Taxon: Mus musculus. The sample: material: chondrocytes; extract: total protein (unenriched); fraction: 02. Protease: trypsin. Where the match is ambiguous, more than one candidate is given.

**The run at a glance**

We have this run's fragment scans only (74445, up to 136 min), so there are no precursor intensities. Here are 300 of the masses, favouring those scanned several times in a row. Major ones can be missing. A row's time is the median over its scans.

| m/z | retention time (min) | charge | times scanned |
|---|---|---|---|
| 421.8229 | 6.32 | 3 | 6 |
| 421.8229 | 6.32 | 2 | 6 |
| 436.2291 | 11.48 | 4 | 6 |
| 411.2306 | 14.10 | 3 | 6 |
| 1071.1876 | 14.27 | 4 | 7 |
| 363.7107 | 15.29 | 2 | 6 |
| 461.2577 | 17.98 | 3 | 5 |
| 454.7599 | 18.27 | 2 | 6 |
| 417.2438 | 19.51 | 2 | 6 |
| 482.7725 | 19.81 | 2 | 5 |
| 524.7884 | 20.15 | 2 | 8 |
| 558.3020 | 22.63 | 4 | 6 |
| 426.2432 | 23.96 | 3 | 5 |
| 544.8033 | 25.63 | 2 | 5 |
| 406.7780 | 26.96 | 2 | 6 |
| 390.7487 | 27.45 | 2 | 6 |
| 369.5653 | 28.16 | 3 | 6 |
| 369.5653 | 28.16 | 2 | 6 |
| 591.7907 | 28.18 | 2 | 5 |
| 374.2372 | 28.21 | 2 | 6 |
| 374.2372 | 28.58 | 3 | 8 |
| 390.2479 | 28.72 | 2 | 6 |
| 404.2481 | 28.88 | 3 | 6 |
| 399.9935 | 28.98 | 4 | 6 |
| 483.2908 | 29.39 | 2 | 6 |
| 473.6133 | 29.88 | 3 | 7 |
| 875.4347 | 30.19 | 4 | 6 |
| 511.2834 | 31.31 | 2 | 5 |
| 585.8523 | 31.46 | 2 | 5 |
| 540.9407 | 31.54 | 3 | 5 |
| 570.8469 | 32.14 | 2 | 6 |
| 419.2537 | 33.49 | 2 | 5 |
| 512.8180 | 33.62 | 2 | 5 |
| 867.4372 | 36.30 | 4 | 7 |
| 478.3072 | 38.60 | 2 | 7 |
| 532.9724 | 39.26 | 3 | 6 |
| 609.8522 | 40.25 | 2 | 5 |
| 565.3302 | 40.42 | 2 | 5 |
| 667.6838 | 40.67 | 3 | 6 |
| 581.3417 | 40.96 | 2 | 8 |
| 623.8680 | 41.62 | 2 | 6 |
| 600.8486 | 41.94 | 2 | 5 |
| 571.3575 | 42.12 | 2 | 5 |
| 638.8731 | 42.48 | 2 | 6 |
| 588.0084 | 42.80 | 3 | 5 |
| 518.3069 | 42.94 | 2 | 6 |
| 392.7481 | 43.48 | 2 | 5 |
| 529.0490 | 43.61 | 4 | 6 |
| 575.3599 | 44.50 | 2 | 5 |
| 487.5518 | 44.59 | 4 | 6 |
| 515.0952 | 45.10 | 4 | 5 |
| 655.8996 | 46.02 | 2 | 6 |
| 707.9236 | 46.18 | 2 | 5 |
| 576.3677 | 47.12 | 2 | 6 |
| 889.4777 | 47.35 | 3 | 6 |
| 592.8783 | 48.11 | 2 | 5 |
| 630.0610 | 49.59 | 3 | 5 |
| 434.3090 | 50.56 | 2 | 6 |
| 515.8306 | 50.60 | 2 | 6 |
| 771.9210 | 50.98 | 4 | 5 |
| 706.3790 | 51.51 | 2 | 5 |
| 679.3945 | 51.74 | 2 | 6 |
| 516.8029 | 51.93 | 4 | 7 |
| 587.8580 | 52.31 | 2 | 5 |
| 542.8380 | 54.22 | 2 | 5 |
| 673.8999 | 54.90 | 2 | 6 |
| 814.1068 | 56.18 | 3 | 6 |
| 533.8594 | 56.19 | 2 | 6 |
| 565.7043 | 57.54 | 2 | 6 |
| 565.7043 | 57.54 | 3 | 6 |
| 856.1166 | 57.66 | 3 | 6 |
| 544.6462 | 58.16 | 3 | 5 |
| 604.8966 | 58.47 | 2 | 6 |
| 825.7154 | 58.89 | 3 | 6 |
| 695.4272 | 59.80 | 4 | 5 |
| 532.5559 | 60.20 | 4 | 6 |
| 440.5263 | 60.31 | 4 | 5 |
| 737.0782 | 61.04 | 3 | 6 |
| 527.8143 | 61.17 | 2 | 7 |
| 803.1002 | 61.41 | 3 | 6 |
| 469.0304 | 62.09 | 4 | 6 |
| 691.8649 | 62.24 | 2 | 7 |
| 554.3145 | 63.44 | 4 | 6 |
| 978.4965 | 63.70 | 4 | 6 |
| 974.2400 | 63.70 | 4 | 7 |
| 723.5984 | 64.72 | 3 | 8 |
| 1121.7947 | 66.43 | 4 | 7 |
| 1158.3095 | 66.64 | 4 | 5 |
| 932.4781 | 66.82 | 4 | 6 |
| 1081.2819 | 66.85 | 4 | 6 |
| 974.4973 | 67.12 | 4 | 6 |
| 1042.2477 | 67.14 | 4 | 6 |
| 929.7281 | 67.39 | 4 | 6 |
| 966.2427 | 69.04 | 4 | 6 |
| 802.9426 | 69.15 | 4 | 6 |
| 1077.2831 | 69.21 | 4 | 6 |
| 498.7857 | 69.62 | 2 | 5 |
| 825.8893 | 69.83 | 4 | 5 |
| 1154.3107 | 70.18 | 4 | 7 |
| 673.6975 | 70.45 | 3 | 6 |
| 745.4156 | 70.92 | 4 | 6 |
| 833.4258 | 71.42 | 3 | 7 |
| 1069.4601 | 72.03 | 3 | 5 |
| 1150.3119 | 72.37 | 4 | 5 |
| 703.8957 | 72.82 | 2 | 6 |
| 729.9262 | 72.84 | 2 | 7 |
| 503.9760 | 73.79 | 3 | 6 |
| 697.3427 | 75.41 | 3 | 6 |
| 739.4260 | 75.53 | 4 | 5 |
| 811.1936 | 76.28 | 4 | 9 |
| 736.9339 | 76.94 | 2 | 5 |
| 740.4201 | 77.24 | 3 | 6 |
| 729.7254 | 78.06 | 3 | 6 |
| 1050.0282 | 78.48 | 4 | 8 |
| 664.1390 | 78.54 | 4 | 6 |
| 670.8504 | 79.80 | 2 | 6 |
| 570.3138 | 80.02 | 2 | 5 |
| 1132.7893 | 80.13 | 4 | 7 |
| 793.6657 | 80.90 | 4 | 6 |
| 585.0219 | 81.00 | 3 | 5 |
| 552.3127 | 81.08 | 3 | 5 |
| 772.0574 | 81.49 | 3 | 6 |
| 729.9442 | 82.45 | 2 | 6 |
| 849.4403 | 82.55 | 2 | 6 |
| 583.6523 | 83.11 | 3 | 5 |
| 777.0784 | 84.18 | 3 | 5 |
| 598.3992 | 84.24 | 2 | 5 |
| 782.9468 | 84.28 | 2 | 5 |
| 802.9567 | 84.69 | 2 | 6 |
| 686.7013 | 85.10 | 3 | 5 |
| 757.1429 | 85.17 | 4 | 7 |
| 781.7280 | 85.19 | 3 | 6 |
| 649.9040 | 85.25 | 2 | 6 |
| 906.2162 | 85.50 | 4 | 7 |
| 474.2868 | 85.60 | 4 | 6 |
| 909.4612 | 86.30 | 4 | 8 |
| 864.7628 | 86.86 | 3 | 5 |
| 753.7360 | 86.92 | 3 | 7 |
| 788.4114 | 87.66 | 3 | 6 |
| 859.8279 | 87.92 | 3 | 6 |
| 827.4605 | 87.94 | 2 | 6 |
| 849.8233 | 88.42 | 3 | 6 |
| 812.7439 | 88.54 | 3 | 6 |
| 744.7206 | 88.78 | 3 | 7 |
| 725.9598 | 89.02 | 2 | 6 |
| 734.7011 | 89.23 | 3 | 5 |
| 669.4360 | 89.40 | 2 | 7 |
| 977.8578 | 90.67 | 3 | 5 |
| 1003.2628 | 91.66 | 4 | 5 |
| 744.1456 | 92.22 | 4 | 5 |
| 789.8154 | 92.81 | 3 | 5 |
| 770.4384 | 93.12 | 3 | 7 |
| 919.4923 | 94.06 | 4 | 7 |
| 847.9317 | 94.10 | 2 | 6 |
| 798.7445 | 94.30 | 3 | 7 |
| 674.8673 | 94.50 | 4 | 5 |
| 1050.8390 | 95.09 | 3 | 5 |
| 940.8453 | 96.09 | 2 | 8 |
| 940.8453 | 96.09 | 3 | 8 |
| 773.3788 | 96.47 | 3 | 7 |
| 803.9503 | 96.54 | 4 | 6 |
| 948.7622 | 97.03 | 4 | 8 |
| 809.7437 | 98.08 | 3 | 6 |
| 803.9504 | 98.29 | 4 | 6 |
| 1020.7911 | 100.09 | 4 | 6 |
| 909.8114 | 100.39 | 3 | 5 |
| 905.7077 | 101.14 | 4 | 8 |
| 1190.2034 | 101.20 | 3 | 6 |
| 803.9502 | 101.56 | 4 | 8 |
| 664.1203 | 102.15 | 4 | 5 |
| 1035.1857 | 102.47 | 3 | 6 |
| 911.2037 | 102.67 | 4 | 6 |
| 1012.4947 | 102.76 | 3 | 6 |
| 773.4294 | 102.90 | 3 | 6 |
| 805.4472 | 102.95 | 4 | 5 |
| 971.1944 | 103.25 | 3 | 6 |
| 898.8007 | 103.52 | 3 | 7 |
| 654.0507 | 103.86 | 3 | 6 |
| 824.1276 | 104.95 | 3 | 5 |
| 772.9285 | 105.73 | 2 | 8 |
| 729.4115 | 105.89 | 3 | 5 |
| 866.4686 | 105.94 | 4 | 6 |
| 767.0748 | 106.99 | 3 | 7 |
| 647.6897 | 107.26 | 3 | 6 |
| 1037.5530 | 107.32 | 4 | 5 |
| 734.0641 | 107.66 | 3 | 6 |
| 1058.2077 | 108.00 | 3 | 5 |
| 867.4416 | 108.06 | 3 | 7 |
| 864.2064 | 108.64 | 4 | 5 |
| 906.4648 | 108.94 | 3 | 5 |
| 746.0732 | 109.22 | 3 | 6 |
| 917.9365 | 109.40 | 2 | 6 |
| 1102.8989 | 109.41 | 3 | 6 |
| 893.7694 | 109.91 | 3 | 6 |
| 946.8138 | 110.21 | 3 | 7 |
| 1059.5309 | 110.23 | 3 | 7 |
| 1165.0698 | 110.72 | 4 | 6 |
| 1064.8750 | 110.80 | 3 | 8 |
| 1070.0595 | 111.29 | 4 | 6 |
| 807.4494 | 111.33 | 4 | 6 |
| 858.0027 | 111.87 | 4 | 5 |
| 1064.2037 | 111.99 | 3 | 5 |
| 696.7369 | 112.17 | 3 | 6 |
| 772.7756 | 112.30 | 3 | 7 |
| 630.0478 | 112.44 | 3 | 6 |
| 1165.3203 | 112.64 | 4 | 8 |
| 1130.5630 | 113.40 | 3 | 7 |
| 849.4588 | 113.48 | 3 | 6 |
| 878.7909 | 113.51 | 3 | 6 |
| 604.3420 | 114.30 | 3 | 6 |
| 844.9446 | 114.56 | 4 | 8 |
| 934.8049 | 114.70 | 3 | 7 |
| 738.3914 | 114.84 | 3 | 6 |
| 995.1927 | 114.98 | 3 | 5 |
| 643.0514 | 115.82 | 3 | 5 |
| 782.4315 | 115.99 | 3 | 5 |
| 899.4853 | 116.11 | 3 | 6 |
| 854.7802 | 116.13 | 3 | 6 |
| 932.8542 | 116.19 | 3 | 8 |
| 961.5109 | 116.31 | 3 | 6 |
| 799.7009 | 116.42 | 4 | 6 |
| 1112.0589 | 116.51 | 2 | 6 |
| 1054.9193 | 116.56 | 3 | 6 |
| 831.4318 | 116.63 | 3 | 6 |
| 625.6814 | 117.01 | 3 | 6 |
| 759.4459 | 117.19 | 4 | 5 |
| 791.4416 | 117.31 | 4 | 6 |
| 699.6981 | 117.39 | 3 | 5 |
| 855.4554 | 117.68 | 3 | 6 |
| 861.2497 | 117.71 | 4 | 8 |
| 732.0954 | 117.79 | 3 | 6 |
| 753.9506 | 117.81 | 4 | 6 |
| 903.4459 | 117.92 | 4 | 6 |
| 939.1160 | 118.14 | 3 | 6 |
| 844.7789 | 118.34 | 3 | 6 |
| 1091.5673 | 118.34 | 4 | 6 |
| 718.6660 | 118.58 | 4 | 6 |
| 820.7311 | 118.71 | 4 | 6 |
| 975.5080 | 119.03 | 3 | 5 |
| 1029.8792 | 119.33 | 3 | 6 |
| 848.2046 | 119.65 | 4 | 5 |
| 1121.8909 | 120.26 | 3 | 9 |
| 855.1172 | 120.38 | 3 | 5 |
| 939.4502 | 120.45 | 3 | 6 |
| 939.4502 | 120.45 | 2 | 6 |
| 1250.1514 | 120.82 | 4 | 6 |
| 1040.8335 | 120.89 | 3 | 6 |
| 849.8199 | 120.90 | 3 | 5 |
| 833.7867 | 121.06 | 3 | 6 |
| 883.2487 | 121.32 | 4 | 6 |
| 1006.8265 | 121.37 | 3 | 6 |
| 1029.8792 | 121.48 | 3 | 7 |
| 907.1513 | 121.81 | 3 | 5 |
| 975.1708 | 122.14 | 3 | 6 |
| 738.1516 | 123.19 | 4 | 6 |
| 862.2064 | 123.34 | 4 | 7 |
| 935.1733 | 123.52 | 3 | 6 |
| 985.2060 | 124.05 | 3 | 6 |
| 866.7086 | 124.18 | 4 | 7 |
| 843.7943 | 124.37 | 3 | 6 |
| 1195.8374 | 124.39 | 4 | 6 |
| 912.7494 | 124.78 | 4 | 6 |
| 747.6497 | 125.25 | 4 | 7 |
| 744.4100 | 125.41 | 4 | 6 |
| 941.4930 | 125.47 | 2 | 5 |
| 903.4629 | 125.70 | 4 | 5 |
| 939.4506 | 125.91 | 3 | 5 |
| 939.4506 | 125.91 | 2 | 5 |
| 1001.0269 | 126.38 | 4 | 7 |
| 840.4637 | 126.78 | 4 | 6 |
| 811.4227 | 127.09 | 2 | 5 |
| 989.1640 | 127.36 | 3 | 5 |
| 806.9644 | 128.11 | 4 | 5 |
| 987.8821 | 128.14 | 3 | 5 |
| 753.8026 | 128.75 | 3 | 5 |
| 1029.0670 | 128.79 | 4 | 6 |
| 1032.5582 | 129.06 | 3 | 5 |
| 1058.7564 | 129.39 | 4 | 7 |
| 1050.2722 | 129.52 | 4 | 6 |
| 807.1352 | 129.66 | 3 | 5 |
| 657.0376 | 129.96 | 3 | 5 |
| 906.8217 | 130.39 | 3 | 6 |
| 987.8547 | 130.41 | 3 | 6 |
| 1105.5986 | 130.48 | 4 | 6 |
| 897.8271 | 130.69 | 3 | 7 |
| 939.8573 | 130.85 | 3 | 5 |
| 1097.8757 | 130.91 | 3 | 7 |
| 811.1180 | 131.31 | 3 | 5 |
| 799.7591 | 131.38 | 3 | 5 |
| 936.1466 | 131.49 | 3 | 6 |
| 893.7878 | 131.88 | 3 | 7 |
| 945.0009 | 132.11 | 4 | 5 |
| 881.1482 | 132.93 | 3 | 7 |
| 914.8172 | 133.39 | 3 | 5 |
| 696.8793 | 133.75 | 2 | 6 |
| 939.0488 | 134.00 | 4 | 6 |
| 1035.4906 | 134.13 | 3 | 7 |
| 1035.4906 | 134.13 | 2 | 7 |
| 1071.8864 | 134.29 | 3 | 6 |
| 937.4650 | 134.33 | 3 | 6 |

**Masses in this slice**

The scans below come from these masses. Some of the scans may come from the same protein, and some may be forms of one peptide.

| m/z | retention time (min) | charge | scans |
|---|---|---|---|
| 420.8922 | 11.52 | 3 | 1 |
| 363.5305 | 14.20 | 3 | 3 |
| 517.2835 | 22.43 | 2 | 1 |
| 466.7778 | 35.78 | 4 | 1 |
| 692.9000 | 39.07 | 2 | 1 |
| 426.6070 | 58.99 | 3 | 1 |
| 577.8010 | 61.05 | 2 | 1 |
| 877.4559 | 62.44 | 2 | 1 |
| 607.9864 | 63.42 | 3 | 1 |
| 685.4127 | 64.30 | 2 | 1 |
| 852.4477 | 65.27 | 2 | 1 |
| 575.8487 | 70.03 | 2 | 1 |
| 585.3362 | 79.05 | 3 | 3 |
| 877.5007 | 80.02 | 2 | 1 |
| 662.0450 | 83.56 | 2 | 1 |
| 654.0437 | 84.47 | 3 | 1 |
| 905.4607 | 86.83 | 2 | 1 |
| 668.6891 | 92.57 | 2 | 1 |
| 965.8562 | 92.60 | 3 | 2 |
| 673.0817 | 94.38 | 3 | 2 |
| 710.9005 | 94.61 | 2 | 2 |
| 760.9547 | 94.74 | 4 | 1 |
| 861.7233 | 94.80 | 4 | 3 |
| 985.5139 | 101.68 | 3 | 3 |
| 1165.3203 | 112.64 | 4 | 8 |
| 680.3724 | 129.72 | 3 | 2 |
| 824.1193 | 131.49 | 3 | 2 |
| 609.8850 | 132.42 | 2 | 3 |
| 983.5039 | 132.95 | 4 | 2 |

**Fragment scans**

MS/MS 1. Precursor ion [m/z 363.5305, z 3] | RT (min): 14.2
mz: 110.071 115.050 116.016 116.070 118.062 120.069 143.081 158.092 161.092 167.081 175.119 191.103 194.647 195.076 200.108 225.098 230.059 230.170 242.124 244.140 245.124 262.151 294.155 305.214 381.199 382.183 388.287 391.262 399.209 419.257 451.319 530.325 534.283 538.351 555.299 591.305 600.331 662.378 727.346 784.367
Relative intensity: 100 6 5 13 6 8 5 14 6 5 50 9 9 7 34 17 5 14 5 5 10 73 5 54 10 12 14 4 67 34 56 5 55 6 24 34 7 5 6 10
Proposed peptides:
1. (tmtpro)-GGDGVHSR (almost certain)
Protein: Isoform 2 of Negative elongation factor B (Nelfb, Q8C4Y3-3) (or a close relative)
Peaks accounted for: 110.071 -> imm(H), 158.092 -> y1-NH3, 175.119 -> y1, 191.103 -> y3-H2O^2, 200.108 -> y3^2, 225.098 -> internal-HS, 244.140 -> y2-H2O, 245.124 -> y2-NH3, 262.151 -> y2, 294.155 -> internal-GVH, 305.214 -> intact tag, 381.199 -> y3-H2O, 382.183 -> y3-NH3, 391.262 -> a2, 399.209 -> y3, 419.257 -> b2, 534.283 -> b3, 555.299 -> y5, 591.305 -> b4, 727.346 -> y7

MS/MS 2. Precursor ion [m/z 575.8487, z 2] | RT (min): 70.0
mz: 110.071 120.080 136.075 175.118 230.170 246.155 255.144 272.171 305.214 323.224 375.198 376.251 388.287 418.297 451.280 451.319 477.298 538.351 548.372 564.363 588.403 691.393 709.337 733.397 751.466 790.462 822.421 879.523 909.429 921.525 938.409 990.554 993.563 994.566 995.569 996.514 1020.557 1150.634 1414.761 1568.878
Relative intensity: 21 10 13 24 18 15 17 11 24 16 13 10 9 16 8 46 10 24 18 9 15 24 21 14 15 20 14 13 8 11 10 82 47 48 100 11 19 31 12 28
Proposed peptides:
1. (tmtpro)-LGLYQPR (almost certain)
Protein: ATP-dependent RNA helicase DDX51 (Ddx51, Q6P9R1)
Peaks accounted for: 136.075 -> imm(Y), 175.118 -> y1, 255.144 -> y2-NH3, 272.171 -> y2, 305.214 -> intact tag, 418.297 -> b1, 588.403 -> b3, 733.397 -> y6, 751.466 -> b4, 879.523 -> b5

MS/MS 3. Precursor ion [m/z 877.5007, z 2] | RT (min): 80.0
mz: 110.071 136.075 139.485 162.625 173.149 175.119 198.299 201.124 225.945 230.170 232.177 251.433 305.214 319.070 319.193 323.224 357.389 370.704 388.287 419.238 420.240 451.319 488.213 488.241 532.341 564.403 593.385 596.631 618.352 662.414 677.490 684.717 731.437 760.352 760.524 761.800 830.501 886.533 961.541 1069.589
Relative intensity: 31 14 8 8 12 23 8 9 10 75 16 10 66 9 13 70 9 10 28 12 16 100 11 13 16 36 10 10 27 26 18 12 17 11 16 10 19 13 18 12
Proposed peptides:
1. (tmtpro)-GQQLVMMPNK(tmtpro) (almost certain)
Protein: Eukaryotic peptide chain release factor GTP-binding subunit ERF3A (Gspt1, Q8R050) (or a close relative)
Peaks accounted for: 305.214 -> intact tag, 451.319 -> y1, 618.352 -> b3, 662.414 -> y3, 731.437 -> b4, 830.501 -> b5, 961.541 -> b6

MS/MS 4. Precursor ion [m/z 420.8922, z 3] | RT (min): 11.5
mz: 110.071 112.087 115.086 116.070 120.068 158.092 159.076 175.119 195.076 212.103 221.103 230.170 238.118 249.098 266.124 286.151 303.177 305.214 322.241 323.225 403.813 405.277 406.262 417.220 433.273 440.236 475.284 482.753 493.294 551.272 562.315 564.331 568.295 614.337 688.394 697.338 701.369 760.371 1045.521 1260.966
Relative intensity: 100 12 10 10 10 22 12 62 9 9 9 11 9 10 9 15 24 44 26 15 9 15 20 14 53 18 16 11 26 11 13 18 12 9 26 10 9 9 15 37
Proposed peptides:
1. (tmtpro)-TSAEQHQR (almost certain)
Protein: GRIP and coiled-coil domain-containing protein 2 (Gcc2, Q8CHG3)
Peaks accounted for: 110.071 -> imm(H), 112.087 -> imm(R-NH3), 158.092 -> y1-NH3, 159.076 -> internal-SA, 175.119 -> y1, 266.124 -> internal-QH, 286.151 -> y2-NH3, 303.177 -> y2, 305.214 -> intact tag, 406.262 -> b1, 440.236 -> y3, 475.284 -> b2-H2O, 493.294 -> b2, 551.272 -> y4-NH3, 564.331 -> b3, 568.295 -> y4, 697.338 -> y5

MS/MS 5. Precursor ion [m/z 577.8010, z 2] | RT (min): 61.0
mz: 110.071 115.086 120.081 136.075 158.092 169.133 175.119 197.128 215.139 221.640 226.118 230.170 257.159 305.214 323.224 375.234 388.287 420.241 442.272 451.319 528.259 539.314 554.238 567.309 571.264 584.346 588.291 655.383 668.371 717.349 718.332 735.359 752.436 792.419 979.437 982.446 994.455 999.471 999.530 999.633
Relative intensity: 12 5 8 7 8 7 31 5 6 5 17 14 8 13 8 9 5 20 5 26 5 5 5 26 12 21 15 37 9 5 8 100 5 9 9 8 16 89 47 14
Proposed peptides:
1. (tmtpro)-DFPQMGR (almost certain)
Protein: Eukaryotic peptide chain release factor GTP-binding subunit ERF3A (Gspt1, Q8R050) (or a close relative)
Peaks accounted for: 120.081 -> imm(F), 158.092 -> y1-NH3, 175.119 -> y1, 305.214 -> intact tag, 420.241 -> b1, 539.314 -> a2, 567.309 -> b2, 571.264 -> y5-NH3, 588.291 -> y5, 718.332 -> y6-NH3, 735.359 -> y6, 792.419 -> b4

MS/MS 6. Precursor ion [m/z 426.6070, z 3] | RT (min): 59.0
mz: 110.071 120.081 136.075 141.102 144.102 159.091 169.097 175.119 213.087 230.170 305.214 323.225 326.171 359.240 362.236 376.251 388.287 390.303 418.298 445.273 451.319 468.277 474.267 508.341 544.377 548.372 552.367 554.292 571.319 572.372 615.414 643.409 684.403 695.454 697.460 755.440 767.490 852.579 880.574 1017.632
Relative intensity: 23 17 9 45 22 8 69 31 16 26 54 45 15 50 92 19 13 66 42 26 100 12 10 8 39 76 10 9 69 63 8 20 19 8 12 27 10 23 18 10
Proposed peptides:
1. (tmtpro)-GPLASPK(tmtpro) (almost certain)
Protein: Collagen alpha-1(X) chain (Col10a1, Q05306)
Peaks accounted for: 305.214 -> intact tag, 362.236 -> b1, 451.319 -> y1, 544.377 -> a3, 548.372 -> y2, 572.372 -> b3, 615.414 -> a4, 643.409 -> b4

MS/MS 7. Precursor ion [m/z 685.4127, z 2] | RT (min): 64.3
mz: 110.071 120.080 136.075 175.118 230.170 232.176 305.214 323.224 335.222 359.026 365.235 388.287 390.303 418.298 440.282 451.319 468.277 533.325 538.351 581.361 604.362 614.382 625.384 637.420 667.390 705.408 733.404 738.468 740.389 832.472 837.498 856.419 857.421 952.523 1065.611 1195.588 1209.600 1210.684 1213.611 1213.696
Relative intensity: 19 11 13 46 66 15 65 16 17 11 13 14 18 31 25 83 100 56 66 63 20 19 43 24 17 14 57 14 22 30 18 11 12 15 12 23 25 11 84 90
Proposed peptides:
1. (tmtpro)-LDAEVSK(tmtpro) (almost certain)
Protein: Catenin alpha-1 (Ctnna1, P26231)
Peaks accounted for: 305.214 -> intact tag, 390.303 -> a1, 418.298 -> b1, 451.319 -> y1, 533.325 -> b2, 538.351 -> y2, 604.362 -> b3, 637.420 -> y3, 705.408 -> a4, 733.404 -> b4, 832.472 -> b5, 837.498 -> y5, 952.523 -> y6

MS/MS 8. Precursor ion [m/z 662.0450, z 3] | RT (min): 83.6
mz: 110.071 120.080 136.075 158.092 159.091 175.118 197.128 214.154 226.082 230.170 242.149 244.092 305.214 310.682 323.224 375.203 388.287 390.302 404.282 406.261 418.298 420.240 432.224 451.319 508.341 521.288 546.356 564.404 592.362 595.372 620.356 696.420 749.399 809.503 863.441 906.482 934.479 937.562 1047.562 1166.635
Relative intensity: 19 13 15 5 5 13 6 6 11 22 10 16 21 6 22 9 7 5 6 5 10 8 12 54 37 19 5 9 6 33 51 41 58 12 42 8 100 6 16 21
Proposed peptides:
1. (tmtpro)-DTVENAIQITSGK(tmtpro) (almost certain)
Protein: Prolyl endopeptidase FAP (Fap, P97321)
Peaks accounted for: 214.154 -> internal-IQ-CO, 226.082 -> internal-EN-H2O, 242.149 -> internal-IQ, 244.092 -> internal-EN, 305.214 -> intact tag, 420.240 -> b1, 451.319 -> y1, 508.341 -> y2, 521.288 -> b2, 592.362 -> a3, 595.372 -> y3, 620.356 -> b3, 696.420 -> y4, 749.399 -> b4, 809.503 -> y5, 863.441 -> b5, 906.482 -> a6, 934.479 -> b6, 937.562 -> y6, 1047.562 -> b7

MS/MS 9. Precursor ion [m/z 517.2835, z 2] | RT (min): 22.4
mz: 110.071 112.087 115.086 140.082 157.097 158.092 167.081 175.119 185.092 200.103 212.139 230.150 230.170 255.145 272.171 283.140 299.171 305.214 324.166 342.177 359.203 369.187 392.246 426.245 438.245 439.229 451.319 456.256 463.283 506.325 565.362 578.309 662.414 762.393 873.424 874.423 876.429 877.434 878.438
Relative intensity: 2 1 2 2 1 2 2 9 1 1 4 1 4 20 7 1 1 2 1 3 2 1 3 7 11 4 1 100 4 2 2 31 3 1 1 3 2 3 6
Proposed peptides:
1. (tmtpro)-SADPSPR (almost certain)
Protein: ATPase PAAT (Paat, Q9D2Q3)
Peaks accounted for: 112.087 -> imm(R-NH3), 157.097 -> internal-PS-CO, 158.092 -> y1-NH3, 167.081 -> internal-PS-H2O, 175.119 -> y1, 185.092 -> internal-PS, 255.145 -> y2-NH3, 272.171 -> y2, 305.214 -> intact tag, 342.177 -> y3-NH3, 359.203 -> y3, 392.246 -> b1, 438.245 -> y4-H2O, 439.229 -> y4-NH3, 456.256 -> y4, 463.283 -> b2, 578.309 -> b3, 762.393 -> b5

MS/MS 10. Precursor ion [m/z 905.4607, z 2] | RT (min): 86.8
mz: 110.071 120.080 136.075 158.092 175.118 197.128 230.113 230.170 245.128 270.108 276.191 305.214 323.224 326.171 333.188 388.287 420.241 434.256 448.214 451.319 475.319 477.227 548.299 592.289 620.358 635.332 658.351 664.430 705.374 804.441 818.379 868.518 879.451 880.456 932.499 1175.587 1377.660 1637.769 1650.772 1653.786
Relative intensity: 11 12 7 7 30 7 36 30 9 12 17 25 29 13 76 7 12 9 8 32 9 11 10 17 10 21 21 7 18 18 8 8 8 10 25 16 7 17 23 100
Proposed peptides:
1. (tmtpro)-ENSPFLC(cam)PLDASR (almost certain)
Protein: Solute carrier family 12 member 4 (Slc12a4, Q9JIS8)
Peaks accounted for: 120.080 -> imm(F), 158.092 -> y1-NH3, 175.118 -> y1, 305.214 -> intact tag, 326.171 -> internal-PLD, 333.188 -> y3, 434.256 -> b1, 448.214 -> y4, 548.299 -> b2, 635.332 -> b3, 658.351 -> y6, 818.379 -> y7, 879.451 -> b5, 1175.587 -> y10

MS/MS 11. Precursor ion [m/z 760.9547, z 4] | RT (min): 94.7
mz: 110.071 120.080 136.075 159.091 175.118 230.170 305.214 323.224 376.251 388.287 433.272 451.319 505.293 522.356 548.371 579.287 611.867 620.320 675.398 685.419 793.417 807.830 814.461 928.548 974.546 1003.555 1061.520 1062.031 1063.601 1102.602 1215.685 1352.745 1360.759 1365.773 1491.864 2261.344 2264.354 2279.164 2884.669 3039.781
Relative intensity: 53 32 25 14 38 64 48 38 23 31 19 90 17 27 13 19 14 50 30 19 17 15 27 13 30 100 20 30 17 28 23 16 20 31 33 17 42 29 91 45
Proposed peptides:
1. (tmtpro)-AEN(deam)GK(tmtpro)LVINGK(tmtpro)PITIFQER (highly likely)
Protein: Glyceraldehyde-3-phosphate dehydrogenase (Gapdh, P16858)
Peaks accounted for: 120.080 -> imm(F), 175.118 -> y1, 305.214 -> intact tag, 376.251 -> b1, 505.293 -> b2, 579.287 -> y4, 611.867 -> b6^2, 620.320 -> b3, 793.417 -> y6, 807.830 -> y16^3, 1003.555 -> y8

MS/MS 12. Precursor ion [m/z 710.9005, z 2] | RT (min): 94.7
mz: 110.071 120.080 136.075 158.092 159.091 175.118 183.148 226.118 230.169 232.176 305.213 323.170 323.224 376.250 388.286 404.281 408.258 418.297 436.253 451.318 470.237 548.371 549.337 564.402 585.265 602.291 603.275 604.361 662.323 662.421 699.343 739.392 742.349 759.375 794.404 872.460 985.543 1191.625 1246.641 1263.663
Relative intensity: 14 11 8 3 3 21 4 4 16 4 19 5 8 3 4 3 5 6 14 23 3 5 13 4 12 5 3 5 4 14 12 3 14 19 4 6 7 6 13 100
Proposed peptides:
1. (tmtpro)-MILPPQFDR (almost certain)
Protein: Prolyl endopeptidase FAP (Fap, P97321)
Peaks accounted for: 120.080 -> imm(F), 158.092 -> y1-NH3, 175.118 -> y1, 305.213 -> intact tag, 323.170 -> internal-PPQ, 408.258 -> a1, 436.253 -> b1, 470.237 -> internal-PPQF, 549.337 -> b2, 585.265 -> internal-PPQFD, 662.323 -> y5, 662.421 -> b3, 742.349 -> y6-NH3, 759.375 -> y6, 872.460 -> y7, 985.543 -> y8

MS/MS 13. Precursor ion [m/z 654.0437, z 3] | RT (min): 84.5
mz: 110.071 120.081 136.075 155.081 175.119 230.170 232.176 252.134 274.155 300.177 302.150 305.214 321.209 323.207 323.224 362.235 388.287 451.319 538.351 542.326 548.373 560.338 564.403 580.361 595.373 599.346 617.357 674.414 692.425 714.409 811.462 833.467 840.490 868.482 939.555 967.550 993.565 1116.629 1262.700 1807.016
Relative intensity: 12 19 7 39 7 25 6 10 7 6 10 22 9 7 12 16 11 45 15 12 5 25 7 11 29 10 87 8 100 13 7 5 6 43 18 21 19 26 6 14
Proposed peptides:
1. (tmtpro)-GPTGPPGVPGFPGSK(tmtpro) (almost certain)
Protein: Collagen alpha-1(X) chain (Col10a1, Q05306)
Peaks accounted for: 120.081 -> imm(F), 155.081 -> internal-GP, 252.134 -> internal-GPP, 302.150 -> internal-PGF, 305.214 -> intact tag, 362.235 -> b1, 451.319 -> y1, 538.351 -> y2, 542.326 -> b3-H2O, 560.338 -> b3, 595.373 -> y3, 599.346 -> b4-H2O, 617.357 -> b4, 674.414 -> y4-H2O, 692.425 -> y4, 714.409 -> b5, 811.462 -> b6, 840.490 -> a7, 868.482 -> b7, 939.555 -> a8, 967.550 -> b8, 993.565 -> y7

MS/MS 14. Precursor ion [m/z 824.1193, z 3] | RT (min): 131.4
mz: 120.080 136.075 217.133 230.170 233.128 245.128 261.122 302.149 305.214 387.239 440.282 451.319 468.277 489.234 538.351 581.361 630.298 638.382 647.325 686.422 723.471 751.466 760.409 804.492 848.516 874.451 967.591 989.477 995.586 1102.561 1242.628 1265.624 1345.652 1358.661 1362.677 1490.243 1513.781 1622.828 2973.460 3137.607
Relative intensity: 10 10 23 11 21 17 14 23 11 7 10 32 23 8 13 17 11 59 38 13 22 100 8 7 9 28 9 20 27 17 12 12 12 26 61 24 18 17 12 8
Proposed peptides:
1. (tmtpro)-YIGLPFIPYLDNLPNFNR (almost certain)
Protein: Eukaryotic peptide chain release factor GTP-binding subunit ERF3A (Gspt1, Q8R050)
Peaks accounted for: 120.080 -> imm(F), 136.075 -> imm(Y), 217.133 -> internal-PF-CO, 233.128 -> internal-PY-CO, 245.128 -> internal-PF, 261.122 -> internal-PY, 305.214 -> intact tag, 440.282 -> a1, 468.277 -> b1, 489.234 -> internal-PYLD, 581.361 -> b2, 630.298 -> y5-NH3, 638.382 -> b3, 647.325 -> y5, 723.471 -> a4, 751.466 -> b4, 760.409 -> y6, 848.516 -> b5, 874.451 -> y7, 967.591 -> a6, 989.477 -> y8, 995.586 -> b6, 1102.561 -> y9, 1265.624 -> y10, 1345.652 -> y11-NH3, 1362.677 -> y11, 1622.828 -> y13

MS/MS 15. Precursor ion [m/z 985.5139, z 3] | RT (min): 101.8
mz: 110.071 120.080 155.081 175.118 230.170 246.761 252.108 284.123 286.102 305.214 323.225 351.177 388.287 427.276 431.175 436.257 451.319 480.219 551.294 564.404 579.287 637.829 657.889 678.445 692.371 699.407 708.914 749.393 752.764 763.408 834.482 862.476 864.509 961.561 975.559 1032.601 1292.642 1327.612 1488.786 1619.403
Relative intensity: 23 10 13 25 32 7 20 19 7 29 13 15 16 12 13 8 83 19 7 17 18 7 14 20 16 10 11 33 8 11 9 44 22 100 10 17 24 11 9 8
Proposed peptides:
1. HNVEVLGILSDDVETDSVAPGENLK(tmtpro) (almost certain)
Protein: Eukaryotic peptide chain release factor GTP-binding subunit ERF3A (Gspt1, Q8R050)
Peaks accounted for: 110.071 -> imm(H), 155.081 -> internal-PG, 252.108 -> b2, 284.123 -> internal-PGE, 305.214 -> intact tag, 351.177 -> b3, 431.175 -> internal-LSDD, 451.319 -> y1, 480.219 -> b4, 551.294 -> a5, 564.404 -> y2, 579.287 -> b5, 678.445 -> y3, 692.371 -> b6, 749.393 -> b7, 834.482 -> a8, 862.476 -> b8, 864.509 -> y5, 961.561 -> y6, 975.559 -> b9, 1032.601 -> y7, 1292.642 -> b12

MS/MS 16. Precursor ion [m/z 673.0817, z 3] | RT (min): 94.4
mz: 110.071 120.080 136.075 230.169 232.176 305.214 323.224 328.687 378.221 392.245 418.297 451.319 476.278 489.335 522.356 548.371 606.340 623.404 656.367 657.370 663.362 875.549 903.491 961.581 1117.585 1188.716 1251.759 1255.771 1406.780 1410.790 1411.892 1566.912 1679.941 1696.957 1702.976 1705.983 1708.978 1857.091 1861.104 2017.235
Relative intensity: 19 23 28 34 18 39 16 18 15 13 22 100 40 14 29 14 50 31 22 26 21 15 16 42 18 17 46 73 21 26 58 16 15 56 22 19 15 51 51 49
Proposed peptides:
1. (tmtpro)-SVDGPIRLPIVDK(tmtpro) (highly likely)
Protein: Eukaryotic peptide chain release factor GTP-binding subunit ERF3A (Gspt1, Q8R050)
Peaks accounted for: 305.214 -> intact tag, 392.245 -> b1, 451.319 -> y1, 606.340 -> b3, 663.362 -> b4, 875.549 -> y5, 1411.892 -> y10, 1566.912 -> b12, 2017.235 -> precursor

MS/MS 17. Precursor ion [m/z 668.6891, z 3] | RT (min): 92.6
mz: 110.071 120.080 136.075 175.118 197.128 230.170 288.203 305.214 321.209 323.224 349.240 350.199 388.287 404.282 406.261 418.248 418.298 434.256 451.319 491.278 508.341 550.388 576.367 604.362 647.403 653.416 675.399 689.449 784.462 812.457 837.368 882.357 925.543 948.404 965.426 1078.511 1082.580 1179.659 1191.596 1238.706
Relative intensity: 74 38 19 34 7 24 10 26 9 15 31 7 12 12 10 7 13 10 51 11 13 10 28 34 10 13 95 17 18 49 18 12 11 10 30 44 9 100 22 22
Proposed peptides:
1. (tmtpro)-EGLAHLIQSC(cam)GLGGMR at M+1 (almost certain)
Protein: Solute carrier family 12 member 4 (Slc12a4, Q9JIS8)
Peaks accounted for: 110.071 -> imm(H), 175.118 -> y1, 305.214 -> intact tag, 406.261 -> a1, 434.256 -> b1, 491.278 -> b2, 576.367 -> a3, 604.362 -> b3, 647.403 -> a4, 675.399 -> b4, 784.462 -> a5, 812.457 -> b5, 837.368 -> y8, 925.543 -> b6, 948.404 -> y9-NH3, 965.426 -> y9, 1078.511 -> y10, 1191.596 -> y11

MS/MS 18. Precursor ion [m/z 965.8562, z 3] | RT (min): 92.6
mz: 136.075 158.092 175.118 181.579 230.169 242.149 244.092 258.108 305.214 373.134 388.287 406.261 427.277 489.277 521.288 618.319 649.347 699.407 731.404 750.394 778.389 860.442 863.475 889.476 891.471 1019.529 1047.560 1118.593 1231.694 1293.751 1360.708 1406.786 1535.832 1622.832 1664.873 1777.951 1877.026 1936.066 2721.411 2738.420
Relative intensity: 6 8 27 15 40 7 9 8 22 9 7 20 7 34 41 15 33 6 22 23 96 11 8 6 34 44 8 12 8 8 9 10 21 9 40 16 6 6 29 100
Proposed peptides:
1. (tmtpro)-TDQEIQVLEENK(tmtpro)ELENSLR (almost certain)
Protein: Prolyl endopeptidase FAP (Fap, P97321)
Peaks accounted for: 158.092 -> y1-NH3, 175.118 -> y1, 242.149 -> internal-IQ, 244.092 -> internal-DQ, 258.108 -> internal-QE, 305.214 -> intact tag, 373.134 -> internal-DQE, 406.261 -> b1, 489.277 -> y4, 521.288 -> b2, 618.319 -> y5, 649.347 -> b3, 731.404 -> y6, 750.394 -> a4, 778.389 -> b4, 860.442 -> y7, 863.475 -> a5, 889.476 -> y12^2, 891.471 -> b5, 1019.529 -> b6, 1118.593 -> b7, 1406.786 -> y9, 1535.832 -> y10, 1664.873 -> y11, 1777.951 -> y12, 1877.026 -> y13

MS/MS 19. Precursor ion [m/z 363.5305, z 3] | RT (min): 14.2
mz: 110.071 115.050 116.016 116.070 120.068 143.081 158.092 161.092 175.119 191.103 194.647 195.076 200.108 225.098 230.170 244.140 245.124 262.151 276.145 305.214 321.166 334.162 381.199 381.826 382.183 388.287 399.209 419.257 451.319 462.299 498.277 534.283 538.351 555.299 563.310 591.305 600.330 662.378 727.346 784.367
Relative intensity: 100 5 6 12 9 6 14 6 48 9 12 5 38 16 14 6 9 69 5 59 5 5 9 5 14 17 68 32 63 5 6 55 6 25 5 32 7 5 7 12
Same precursor as scan 1 and at about the same time. Shared peaks include that scan's b3, b4, y1, y2, y3, y3^2, y5 and y7.
Proposed peptides:
1. (tmtpro)-GGDGVHSR (almost certain)
Protein: Isoform 2 of Negative elongation factor B (Nelfb, Q8C4Y3-3) (or a close relative)
Peaks accounted for: 110.071 -> imm(H), 158.092 -> y1-NH3, 175.119 -> y1, 191.103 -> y3-H2O^2, 200.108 -> y3^2, 225.098 -> internal-HS, 244.140 -> y2-H2O, 245.124 -> y2-NH3, 262.151 -> y2, 305.214 -> intact tag, 381.199 -> y3-H2O, 382.183 -> y3-NH3, 399.209 -> y3, 419.257 -> b2, 498.277 -> y4, 534.283 -> b3, 555.299 -> y5, 563.310 -> a4, 591.305 -> b4, 727.346 -> y7

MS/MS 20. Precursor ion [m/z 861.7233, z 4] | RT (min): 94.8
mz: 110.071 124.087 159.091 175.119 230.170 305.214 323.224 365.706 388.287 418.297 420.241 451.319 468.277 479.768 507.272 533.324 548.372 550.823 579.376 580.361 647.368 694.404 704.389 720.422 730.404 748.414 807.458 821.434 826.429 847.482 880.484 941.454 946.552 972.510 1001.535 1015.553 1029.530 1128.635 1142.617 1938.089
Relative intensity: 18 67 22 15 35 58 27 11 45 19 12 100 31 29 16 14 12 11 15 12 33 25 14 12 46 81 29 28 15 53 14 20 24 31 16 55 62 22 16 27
Proposed peptides:
1. (tmtpro)-LDNTVVGQTSWK(tmtpro)PISNQSWDQK(tmtpro) (almost certain)
Protein: Serine/threonine-protein kinase N2 (Pkn2, Q8BWW9)
Peaks accounted for: 159.091 -> imm(W), 305.214 -> intact tag, 418.297 -> b1, 451.319 -> y1, 533.324 -> b2, 579.376 -> y2, 647.368 -> b3, 694.404 -> y3, 720.422 -> a4, 730.404 -> b4-H2O, 748.414 -> b4, 847.482 -> b5, 880.484 -> y4, 946.552 -> b6, 1938.089 -> b12

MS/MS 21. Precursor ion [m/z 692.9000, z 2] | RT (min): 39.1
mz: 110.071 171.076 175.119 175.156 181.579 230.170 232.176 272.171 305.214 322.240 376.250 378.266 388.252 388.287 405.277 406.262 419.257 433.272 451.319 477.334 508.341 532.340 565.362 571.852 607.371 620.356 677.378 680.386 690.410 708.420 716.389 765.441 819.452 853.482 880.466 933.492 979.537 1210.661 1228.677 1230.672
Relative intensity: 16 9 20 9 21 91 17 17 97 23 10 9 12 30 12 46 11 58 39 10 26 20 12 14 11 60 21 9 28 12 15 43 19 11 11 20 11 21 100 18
Proposed peptides:
1. (tmtpro)-TVDGP(ox)SGK(tmtpro) (more likely than not)
Protein: Glyceraldehyde-3-phosphate dehydrogenase (Gapdh, P16858), if the peptide is right
Peaks accounted for: 305.214 -> intact tag, 378.266 -> a1, 406.262 -> b1, 451.319 -> y1, 477.334 -> a2, 508.341 -> y2, 620.356 -> b3, 677.378 -> b4, 690.410 -> y4-H2O, 708.420 -> y4, 765.441 -> y5, 880.466 -> y6, 979.537 -> y7

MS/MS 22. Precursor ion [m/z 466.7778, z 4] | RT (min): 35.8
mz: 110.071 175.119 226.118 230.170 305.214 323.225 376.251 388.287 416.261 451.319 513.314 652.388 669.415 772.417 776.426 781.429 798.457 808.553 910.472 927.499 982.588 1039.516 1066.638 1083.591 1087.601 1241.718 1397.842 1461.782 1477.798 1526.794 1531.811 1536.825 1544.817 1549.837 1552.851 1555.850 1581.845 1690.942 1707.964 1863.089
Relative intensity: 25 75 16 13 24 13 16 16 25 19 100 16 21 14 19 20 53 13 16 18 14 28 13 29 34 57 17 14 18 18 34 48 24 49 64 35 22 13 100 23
Proposed peptides:
1. (tmtpro)-AK(tmtpro)EEERPQIR (almost certain)
Protein: Unconventional myosin-Va (Myo5a, Q99104)
Peaks accounted for: 175.119 -> y1, 305.214 -> intact tag, 376.251 -> b1, 416.261 -> y3, 513.314 -> y4, 652.388 -> y5-NH3, 669.415 -> y5, 781.429 -> y6-NH3, 798.457 -> y6, 808.553 -> b2, 910.472 -> y7-NH3, 927.499 -> y7, 1039.516 -> y8-NH3, 1066.638 -> b4

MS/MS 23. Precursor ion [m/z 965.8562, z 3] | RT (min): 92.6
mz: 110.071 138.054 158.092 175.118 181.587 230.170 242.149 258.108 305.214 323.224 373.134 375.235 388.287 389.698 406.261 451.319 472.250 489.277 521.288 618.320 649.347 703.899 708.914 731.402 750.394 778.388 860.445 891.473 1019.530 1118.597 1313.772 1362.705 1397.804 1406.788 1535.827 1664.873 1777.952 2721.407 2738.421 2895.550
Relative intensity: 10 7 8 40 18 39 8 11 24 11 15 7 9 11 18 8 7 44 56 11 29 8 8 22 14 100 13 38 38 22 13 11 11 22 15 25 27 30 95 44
The same precursor as scan 18 and at about the same time. Shared peaks include scan 18's y4, y5, y6, y7, y9, y10, y11 and y12.
Proposed peptides:
1. (tmtpro)-TDQEIQVLEENK(tmtpro)ELENSLR (almost certain)
Protein: Prolyl endopeptidase FAP (Fap, P97321)
Peaks accounted for: 158.092 -> y1-NH3, 175.118 -> y1, 242.149 -> internal-IQ, 258.108 -> internal-QE, 305.214 -> intact tag, 373.134 -> internal-DQE, 375.235 -> y3, 406.261 -> b1, 472.250 -> y4-NH3, 489.277 -> y4, 521.288 -> b2, 618.320 -> y5, 649.347 -> b3, 703.899 -> y9^2, 731.402 -> y6, 750.394 -> a4, 778.388 -> b4, 860.445 -> y7, 891.473 -> b5, 1019.530 -> b6, 1118.597 -> b7, 1406.788 -> y9, 1535.827 -> y10, 1664.873 -> y11, 1777.952 -> y12, 2895.550 -> precursor

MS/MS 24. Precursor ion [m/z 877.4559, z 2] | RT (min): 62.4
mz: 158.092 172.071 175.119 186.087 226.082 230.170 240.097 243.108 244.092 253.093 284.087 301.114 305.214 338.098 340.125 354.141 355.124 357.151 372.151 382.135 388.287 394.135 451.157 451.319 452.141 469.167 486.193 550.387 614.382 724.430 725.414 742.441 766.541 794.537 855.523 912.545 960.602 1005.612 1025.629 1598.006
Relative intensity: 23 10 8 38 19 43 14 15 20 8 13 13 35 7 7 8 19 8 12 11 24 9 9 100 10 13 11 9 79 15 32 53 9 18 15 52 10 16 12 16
Proposed peptides:
1. NAGNEQDLGIQYK(tmtpro) (almost certain)
Protein: Catenin alpha-1 (Ctnna1, P26231)
Peaks accounted for: 158.092 -> a2, 172.071 -> internal-GN, 186.087 -> b2, 226.082 -> b3-NH3, 243.108 -> b3, 244.092 -> internal-NE, 301.114 -> internal-GNE, 305.214 -> intact tag, 340.125 -> b4-NH3, 354.141 -> internal-NEQ-H2O, 357.151 -> b4, 372.151 -> internal-NEQ, 451.319 -> y1, 469.167 -> b5-NH3, 486.193 -> b5, 614.382 -> y2, 724.430 -> y3-H2O, 725.414 -> y3-NH3, 742.441 -> y3, 855.523 -> y4, 912.545 -> y5, 1025.629 -> y6

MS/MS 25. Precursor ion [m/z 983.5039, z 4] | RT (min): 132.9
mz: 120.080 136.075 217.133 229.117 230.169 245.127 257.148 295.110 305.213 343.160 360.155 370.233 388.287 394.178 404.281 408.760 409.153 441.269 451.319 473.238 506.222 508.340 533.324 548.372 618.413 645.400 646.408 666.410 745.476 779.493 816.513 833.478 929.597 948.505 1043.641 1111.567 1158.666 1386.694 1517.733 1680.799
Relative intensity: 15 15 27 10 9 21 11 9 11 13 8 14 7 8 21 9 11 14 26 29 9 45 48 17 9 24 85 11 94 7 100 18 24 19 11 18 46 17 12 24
Proposed peptides:
1. (tmtpro)-VEIVAINDPFIDLNYMVYMFQYDSTHGK(tmtpro) (almost certain)
Protein: Glyceraldehyde-3-phosphate dehydrogenase (Gapdh, P16858)
Peaks accounted for: 120.080 -> imm(F), 136.075 -> imm(Y), 217.133 -> internal-PF-CO, 229.117 -> internal-ID, 245.127 -> internal-PF, 295.110 -> internal-YM, 305.213 -> intact tag, 343.160 -> internal-IND, 360.155 -> internal-DPF, 394.178 -> internal-YMV, 404.281 -> b1, 409.153 -> internal-NYM, 451.319 -> y1, 473.238 -> internal-DPFI, 506.222 -> internal-DLNY, 508.340 -> y2, 533.324 -> b2, 618.413 -> a3, 645.400 -> y3, 646.408 -> b3, 745.476 -> b4, 816.513 -> b5, 833.478 -> y5, 929.597 -> b6, 948.505 -> y6, 1043.641 -> b7, 1111.567 -> y7, 1158.666 -> b8, 1386.694 -> y9, 1517.733 -> y10, 1680.799 -> y11

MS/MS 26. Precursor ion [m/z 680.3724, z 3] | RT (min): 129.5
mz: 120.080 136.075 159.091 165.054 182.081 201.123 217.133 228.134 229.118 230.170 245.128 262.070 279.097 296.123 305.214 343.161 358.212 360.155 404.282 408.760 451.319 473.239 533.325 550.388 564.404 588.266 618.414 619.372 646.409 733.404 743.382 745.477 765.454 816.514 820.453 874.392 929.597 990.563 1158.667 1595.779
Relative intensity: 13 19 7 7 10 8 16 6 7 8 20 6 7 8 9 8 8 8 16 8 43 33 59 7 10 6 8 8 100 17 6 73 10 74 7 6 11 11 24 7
Compared with scan 25, the neutral mass is about 1891.89 Da lighter. Recurring here: that scan's b1, b2, b3, b4, b5, b6 and b8.
Proposed peptides:
1. (tmtpro)-VEIVAINDPFIDLNY (almost certain)
Protein: Glyceraldehyde-3-phosphate dehydrogenase (Gapdh, P16858)
Peaks accounted for: 120.080 -> imm(F), 136.075 -> imm(Y), 182.081 -> y1, 201.123 -> internal-ID-CO, 217.133 -> internal-PF-CO, 228.134 -> internal-IN, 229.118 -> internal-ID, 245.128 -> internal-PF, 279.097 -> y2-NH3, 296.123 -> y2, 305.214 -> intact tag, 343.161 -> internal-IND, 358.212 -> internal-PFI, 360.155 -> internal-DPF, 404.282 -> b1, 473.239 -> internal-DPFI, 533.325 -> b2, 618.414 -> a3, 646.409 -> b3, 745.477 -> b4, 816.514 -> b5, 929.597 -> b6, 1158.667 -> b8

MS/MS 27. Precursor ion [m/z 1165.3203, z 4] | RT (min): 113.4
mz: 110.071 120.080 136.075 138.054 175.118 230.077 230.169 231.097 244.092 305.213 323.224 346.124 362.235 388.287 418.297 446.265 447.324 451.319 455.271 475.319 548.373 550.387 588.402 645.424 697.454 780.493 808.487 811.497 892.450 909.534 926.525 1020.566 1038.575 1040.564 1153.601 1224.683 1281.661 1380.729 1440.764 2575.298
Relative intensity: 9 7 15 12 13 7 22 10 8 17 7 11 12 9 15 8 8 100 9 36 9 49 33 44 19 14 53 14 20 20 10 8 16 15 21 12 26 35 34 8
Proposed peptides:
1. (tmtpro)-GILGYTEDQVVSC(cam)DFNSNSHSSTFDAGAGIALNDNFVK(tmtpro) (highly likely)
Protein: Glyceraldehyde-3-phosphate dehydrogenase (Gapdh, P16858)
Peaks accounted for: 110.071 -> imm(H), 120.080 -> imm(F), 136.075 -> imm(Y), 230.077 -> internal-ND, 231.097 -> internal-TE, 244.092 -> internal-DQ, 305.213 -> intact tag, 346.124 -> internal-TED, 362.235 -> b1, 447.324 -> a2, 451.319 -> y1, 475.319 -> b2, 550.387 -> y2, 588.402 -> b3, 645.424 -> b4, 697.454 -> y3, 780.493 -> a5, 808.487 -> b5, 811.497 -> y4, 909.534 -> b6, 926.525 -> y5, 1020.566 -> b7-H2O, 1038.575 -> b7, 1040.564 -> y6, 1153.601 -> b8, 1224.683 -> y8, 1281.661 -> b9, 1380.729 -> b10

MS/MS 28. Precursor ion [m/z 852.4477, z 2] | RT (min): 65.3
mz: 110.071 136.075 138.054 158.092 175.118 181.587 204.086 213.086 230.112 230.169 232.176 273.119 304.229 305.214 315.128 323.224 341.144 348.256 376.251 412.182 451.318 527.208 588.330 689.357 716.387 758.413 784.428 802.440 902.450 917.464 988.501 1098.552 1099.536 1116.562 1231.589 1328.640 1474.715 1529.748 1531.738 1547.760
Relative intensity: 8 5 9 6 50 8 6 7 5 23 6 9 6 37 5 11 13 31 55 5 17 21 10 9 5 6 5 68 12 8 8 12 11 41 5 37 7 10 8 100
Proposed peptides:
1. (tmtpro)-APDQADLTGGALDR (almost certain)
Protein: Inactive rhomboid protein 1 (Rhbdf1, Q6PIX5)
Peaks accounted for: 158.092 -> y1-NH3, 175.118 -> y1, 213.086 -> internal-PD, 273.119 -> y2-NH3, 305.214 -> intact tag, 315.128 -> internal-DQA, 341.144 -> internal-PDQ, 348.256 -> a1, 376.251 -> b1, 412.182 -> internal-PDQA, 527.208 -> internal-PDQAD, 588.330 -> b3, 689.357 -> y7, 716.387 -> b4, 784.428 -> y8-H2O, 802.440 -> y8, 902.450 -> b6, 917.464 -> y9, 988.501 -> y10, 1098.552 -> y11-H2O, 1099.536 -> y11-NH3, 1116.562 -> y11, 1231.589 -> y12, 1328.640 -> y13

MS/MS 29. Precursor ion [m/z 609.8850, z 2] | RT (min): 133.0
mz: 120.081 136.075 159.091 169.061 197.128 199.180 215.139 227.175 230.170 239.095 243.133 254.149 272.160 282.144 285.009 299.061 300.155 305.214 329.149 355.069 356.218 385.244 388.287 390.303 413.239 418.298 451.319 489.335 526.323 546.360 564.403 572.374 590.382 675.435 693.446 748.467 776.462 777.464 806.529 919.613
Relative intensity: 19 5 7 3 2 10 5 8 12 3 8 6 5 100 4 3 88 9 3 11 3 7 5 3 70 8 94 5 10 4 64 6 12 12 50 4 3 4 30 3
Proposed peptides:
1. LDALLLEK(tmtpro) (more likely than not)
2. LDALLELK(tmtpro) (less likely)
The order of two neighbouring residues is in doubt.
Protein: GRIP and coiled-coil domain-containing protein 2 (Gcc2, Q8CHG3), if the peptide is right
Peaks accounted for (first sequence): 199.180 -> internal-LL-CO, 215.139 -> internal-LE-CO, 227.175 -> internal-LL, 243.133 -> internal-LE, 272.160 -> a3, 282.144 -> b3-H2O, 300.155 -> b3, 305.214 -> intact tag, 356.218 -> internal-LLE, 385.244 -> a4, 413.239 -> b4, 451.319 -> y1, 526.323 -> b5, 675.435 -> y3-H2O, 693.446 -> y3, 806.529 -> y4, 919.613 -> y5

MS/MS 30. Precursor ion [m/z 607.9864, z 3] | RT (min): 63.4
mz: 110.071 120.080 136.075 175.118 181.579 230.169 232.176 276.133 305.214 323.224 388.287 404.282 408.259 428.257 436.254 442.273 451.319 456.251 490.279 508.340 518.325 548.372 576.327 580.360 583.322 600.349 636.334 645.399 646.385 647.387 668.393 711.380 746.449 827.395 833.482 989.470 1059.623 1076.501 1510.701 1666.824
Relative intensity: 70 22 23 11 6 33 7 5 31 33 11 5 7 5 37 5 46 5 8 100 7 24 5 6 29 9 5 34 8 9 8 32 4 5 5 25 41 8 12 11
Relative to scan 25, the neutral mass is about 2109.05 Da lighter. The peaks in common include that scan's y1, y2, y3 and y5.
Proposed peptides:
1. (tmtpro)-MFQYDSTHGK(tmtpro) (almost certain)
Protein: Glyceraldehyde-3-phosphate dehydrogenase (Gapdh, P16858)
Peaks accounted for: 110.071 -> imm(H), 120.080 -> imm(F), 136.075 -> imm(Y), 276.133 -> internal-FQ, 305.214 -> intact tag, 408.259 -> a1, 436.254 -> b1, 451.319 -> y1, 508.340 -> y2, 583.322 -> b2, 645.399 -> y3, 711.380 -> b3, 746.449 -> y4, 833.482 -> y5, 989.470 -> b5, 1076.501 -> b6

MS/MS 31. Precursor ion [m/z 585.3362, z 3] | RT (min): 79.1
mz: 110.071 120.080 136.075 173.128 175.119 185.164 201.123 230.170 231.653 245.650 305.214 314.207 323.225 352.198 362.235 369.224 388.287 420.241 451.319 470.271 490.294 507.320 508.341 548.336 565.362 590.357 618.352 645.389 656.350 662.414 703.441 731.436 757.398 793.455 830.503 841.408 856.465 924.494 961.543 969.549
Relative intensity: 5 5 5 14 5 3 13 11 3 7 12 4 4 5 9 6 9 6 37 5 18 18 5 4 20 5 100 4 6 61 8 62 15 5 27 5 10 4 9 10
The same neutral mass as scan 3, in a different charge state. Recurring here: that scan's b3, b4, b5, b6, y1 and y3.
Proposed peptides:
1. (tmtpro)-GQQLVMMPNK(tmtpro) (almost certain)
Protein: Eukaryotic peptide chain release factor GTP-binding subunit ERF3A (Gspt1, Q8R050) (or a close relative)
Peaks accounted for: 305.214 -> intact tag, 362.235 -> b1, 451.319 -> y1, 490.294 -> b2, 548.336 -> y2-NH3, 565.362 -> y2, 590.357 -> a3, 618.352 -> b3, 645.389 -> y3-NH3, 662.414 -> y3, 703.441 -> a4, 731.436 -> b4, 793.455 -> y4, 830.503 -> b5, 924.494 -> y5, 961.543 -> b6

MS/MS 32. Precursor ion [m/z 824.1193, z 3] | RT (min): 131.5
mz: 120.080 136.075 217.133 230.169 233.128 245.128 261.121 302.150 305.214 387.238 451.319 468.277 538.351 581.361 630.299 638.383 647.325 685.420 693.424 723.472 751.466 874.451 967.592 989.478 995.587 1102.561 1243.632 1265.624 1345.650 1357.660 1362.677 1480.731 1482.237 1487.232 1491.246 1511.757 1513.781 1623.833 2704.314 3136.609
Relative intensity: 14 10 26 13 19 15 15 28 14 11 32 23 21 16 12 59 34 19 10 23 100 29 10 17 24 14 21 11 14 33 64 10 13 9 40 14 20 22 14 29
Same precursor as scan 14 and at about the same time. Recurring here: that scan's b4, b6, y5, y7, y8, y9, y10 and y11.
Proposed peptides:
1. (tmtpro)-YIGLPFIPYLDNLPNFNR (almost certain)
Protein: Eukaryotic peptide chain release factor GTP-binding subunit ERF3A (Gspt1, Q8R050)
Peaks accounted for: 120.080 -> imm(F), 136.075 -> imm(Y), 217.133 -> internal-PF-CO, 233.128 -> internal-PY-CO, 245.128 -> internal-PF, 261.121 -> internal-PY, 305.214 -> intact tag, 468.277 -> b1, 581.361 -> b2, 630.299 -> y5-NH3, 638.383 -> b3, 647.325 -> y5, 723.472 -> a4, 751.466 -> b4, 874.451 -> y7, 967.592 -> a6, 989.478 -> y8, 995.587 -> b6, 1102.561 -> y9, 1265.624 -> y10, 1345.650 -> y11-NH3, 1362.677 -> y11

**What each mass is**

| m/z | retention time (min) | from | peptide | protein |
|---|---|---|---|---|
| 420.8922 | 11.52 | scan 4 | (tmtpro)-TSAEQHQR | Gcc2 |
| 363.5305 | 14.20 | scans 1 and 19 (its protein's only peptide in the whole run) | (tmtpro)-GGDGVHSR | Nelfb (or a close relative) (rests on one peptide) |
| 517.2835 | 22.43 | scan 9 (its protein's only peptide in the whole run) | (tmtpro)-SADPSPR | Paat (rests on one peptide) |
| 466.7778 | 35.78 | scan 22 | (tmtpro)-AK(tmtpro)EEERPQIR | Myo5a |
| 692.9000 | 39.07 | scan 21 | (tmtpro)-TVDGP(ox)SGK(tmtpro) (uncertain) | Gapdh, if the peptide is right |
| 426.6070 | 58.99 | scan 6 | (tmtpro)-GPLASPK(tmtpro) | Col10a1 |
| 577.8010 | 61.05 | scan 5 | (tmtpro)-DFPQMGR | Gspt1 (or a close relative) |
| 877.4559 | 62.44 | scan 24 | NAGNEQDLGIQYK(tmtpro) | Ctnna1 |
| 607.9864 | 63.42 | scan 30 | (tmtpro)-MFQYDSTHGK(tmtpro) | Gapdh |
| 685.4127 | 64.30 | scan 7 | (tmtpro)-LDAEVSK(tmtpro) | Ctnna1 |
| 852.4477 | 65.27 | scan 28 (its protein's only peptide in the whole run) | (tmtpro)-APDQADLTGGALDR | Rhbdf1 (rests on one peptide) |
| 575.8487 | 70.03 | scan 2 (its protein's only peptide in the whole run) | (tmtpro)-LGLYQPR | Ddx51 (rests on one peptide) |
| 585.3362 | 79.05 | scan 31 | (tmtpro)-GQQLVMMPNK(tmtpro) | Gspt1 (or a close relative) |
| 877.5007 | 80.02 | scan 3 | (tmtpro)-GQQLVMMPNK(tmtpro) | Gspt1 (or a close relative) |
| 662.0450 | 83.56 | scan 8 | (tmtpro)-DTVENAIQITSGK(tmtpro) | Fap |
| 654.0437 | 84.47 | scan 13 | (tmtpro)-GPTGPPGVPGFPGSK(tmtpro) | Col10a1 |
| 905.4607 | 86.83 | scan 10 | (tmtpro)-ENSPFLC(cam)PLDASR | Slc12a4 |
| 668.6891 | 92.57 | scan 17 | (tmtpro)-EGLAHLIQSC(cam)GLGGMR at M+1 | Slc12a4 |
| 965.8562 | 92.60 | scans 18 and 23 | (tmtpro)-TDQEIQVLEENK(tmtpro)ELENSLR | Fap |
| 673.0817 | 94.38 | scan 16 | (tmtpro)-SVDGPIRLPIVDK(tmtpro) | Gspt1 |
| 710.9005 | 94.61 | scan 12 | (tmtpro)-MILPPQFDR | Fap |
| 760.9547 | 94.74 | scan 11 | (tmtpro)-AEN(deam)GK(tmtpro)LVINGK(tmtpro)PITIFQER | Gapdh |
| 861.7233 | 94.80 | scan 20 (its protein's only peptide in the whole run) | (tmtpro)-LDNTVVGQTSWK(tmtpro)PISNQSWDQK(tmtpro) | Pkn2 (rests on one peptide) |
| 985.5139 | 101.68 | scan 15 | HNVEVLGILSDDVETDSVAPGENLK(tmtpro) | Gspt1 |
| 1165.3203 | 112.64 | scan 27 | (tmtpro)-GILGYTEDQVVSC(cam)DFNSNSHSSTFDAGAGIALNDNFVK(tmtpro) | Gapdh |
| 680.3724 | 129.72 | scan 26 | (tmtpro)-VEIVAINDPFIDLNY | Gapdh |
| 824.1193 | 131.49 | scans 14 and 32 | (tmtpro)-YIGLPFIPYLDNLPNFNR | Gspt1 |
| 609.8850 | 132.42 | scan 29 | LDALLLEK(tmtpro) (uncertain) | Gcc2, if the peptide is right |
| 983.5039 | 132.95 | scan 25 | (tmtpro)-VEIVAINDPFIDLNYMVYMFQYDSTHGK(tmtpro) | Gapdh |

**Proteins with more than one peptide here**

- Scans 3, 5, 14, 15, 16, 31 and 32: 5 peptides of Eukaryotic peptide chain release factor GTP-binding subunit ERF3A (Gspt1, Q8R050). These scans cover residues 416-446, 466-500 and 607-613 of its 636 residues. 2 of the peptides could also come from a close relative.
- Scans 6 and 13: 2 peptides of Collagen alpha-1(X) chain (Col10a1, Q05306). These scans cover residues 33-39 and 452-466 of its 680 residues.
- Scans 7 and 24: 2 peptides of Catenin alpha-1 (Ctnna1, P26231). These scans cover residues 166-178 and 698-704 of its 906 residues.
- Scans 8, 12, 18 and 23: 3 peptides of Prolyl endopeptidase FAP (Fap, P97321). These scans cover residues 382-394, 481-499 and 522-530 of its 761 residues.
- Scans 10 and 17: 2 peptides of Solute carrier family 12 member 4 (Slc12a4, Q9JIS8). These scans cover residues 45-57 and 772-787 of its 1085 residues.
- Scans 11, 25, 26, 27 and 30: 5 peptides of Glyceraldehyde-3-phosphate dehydrogenase (Gapdh, P16858). These scans cover residues 26-53, 60-78 and 270-307 of its 333 residues. Scan 21 may belong here too.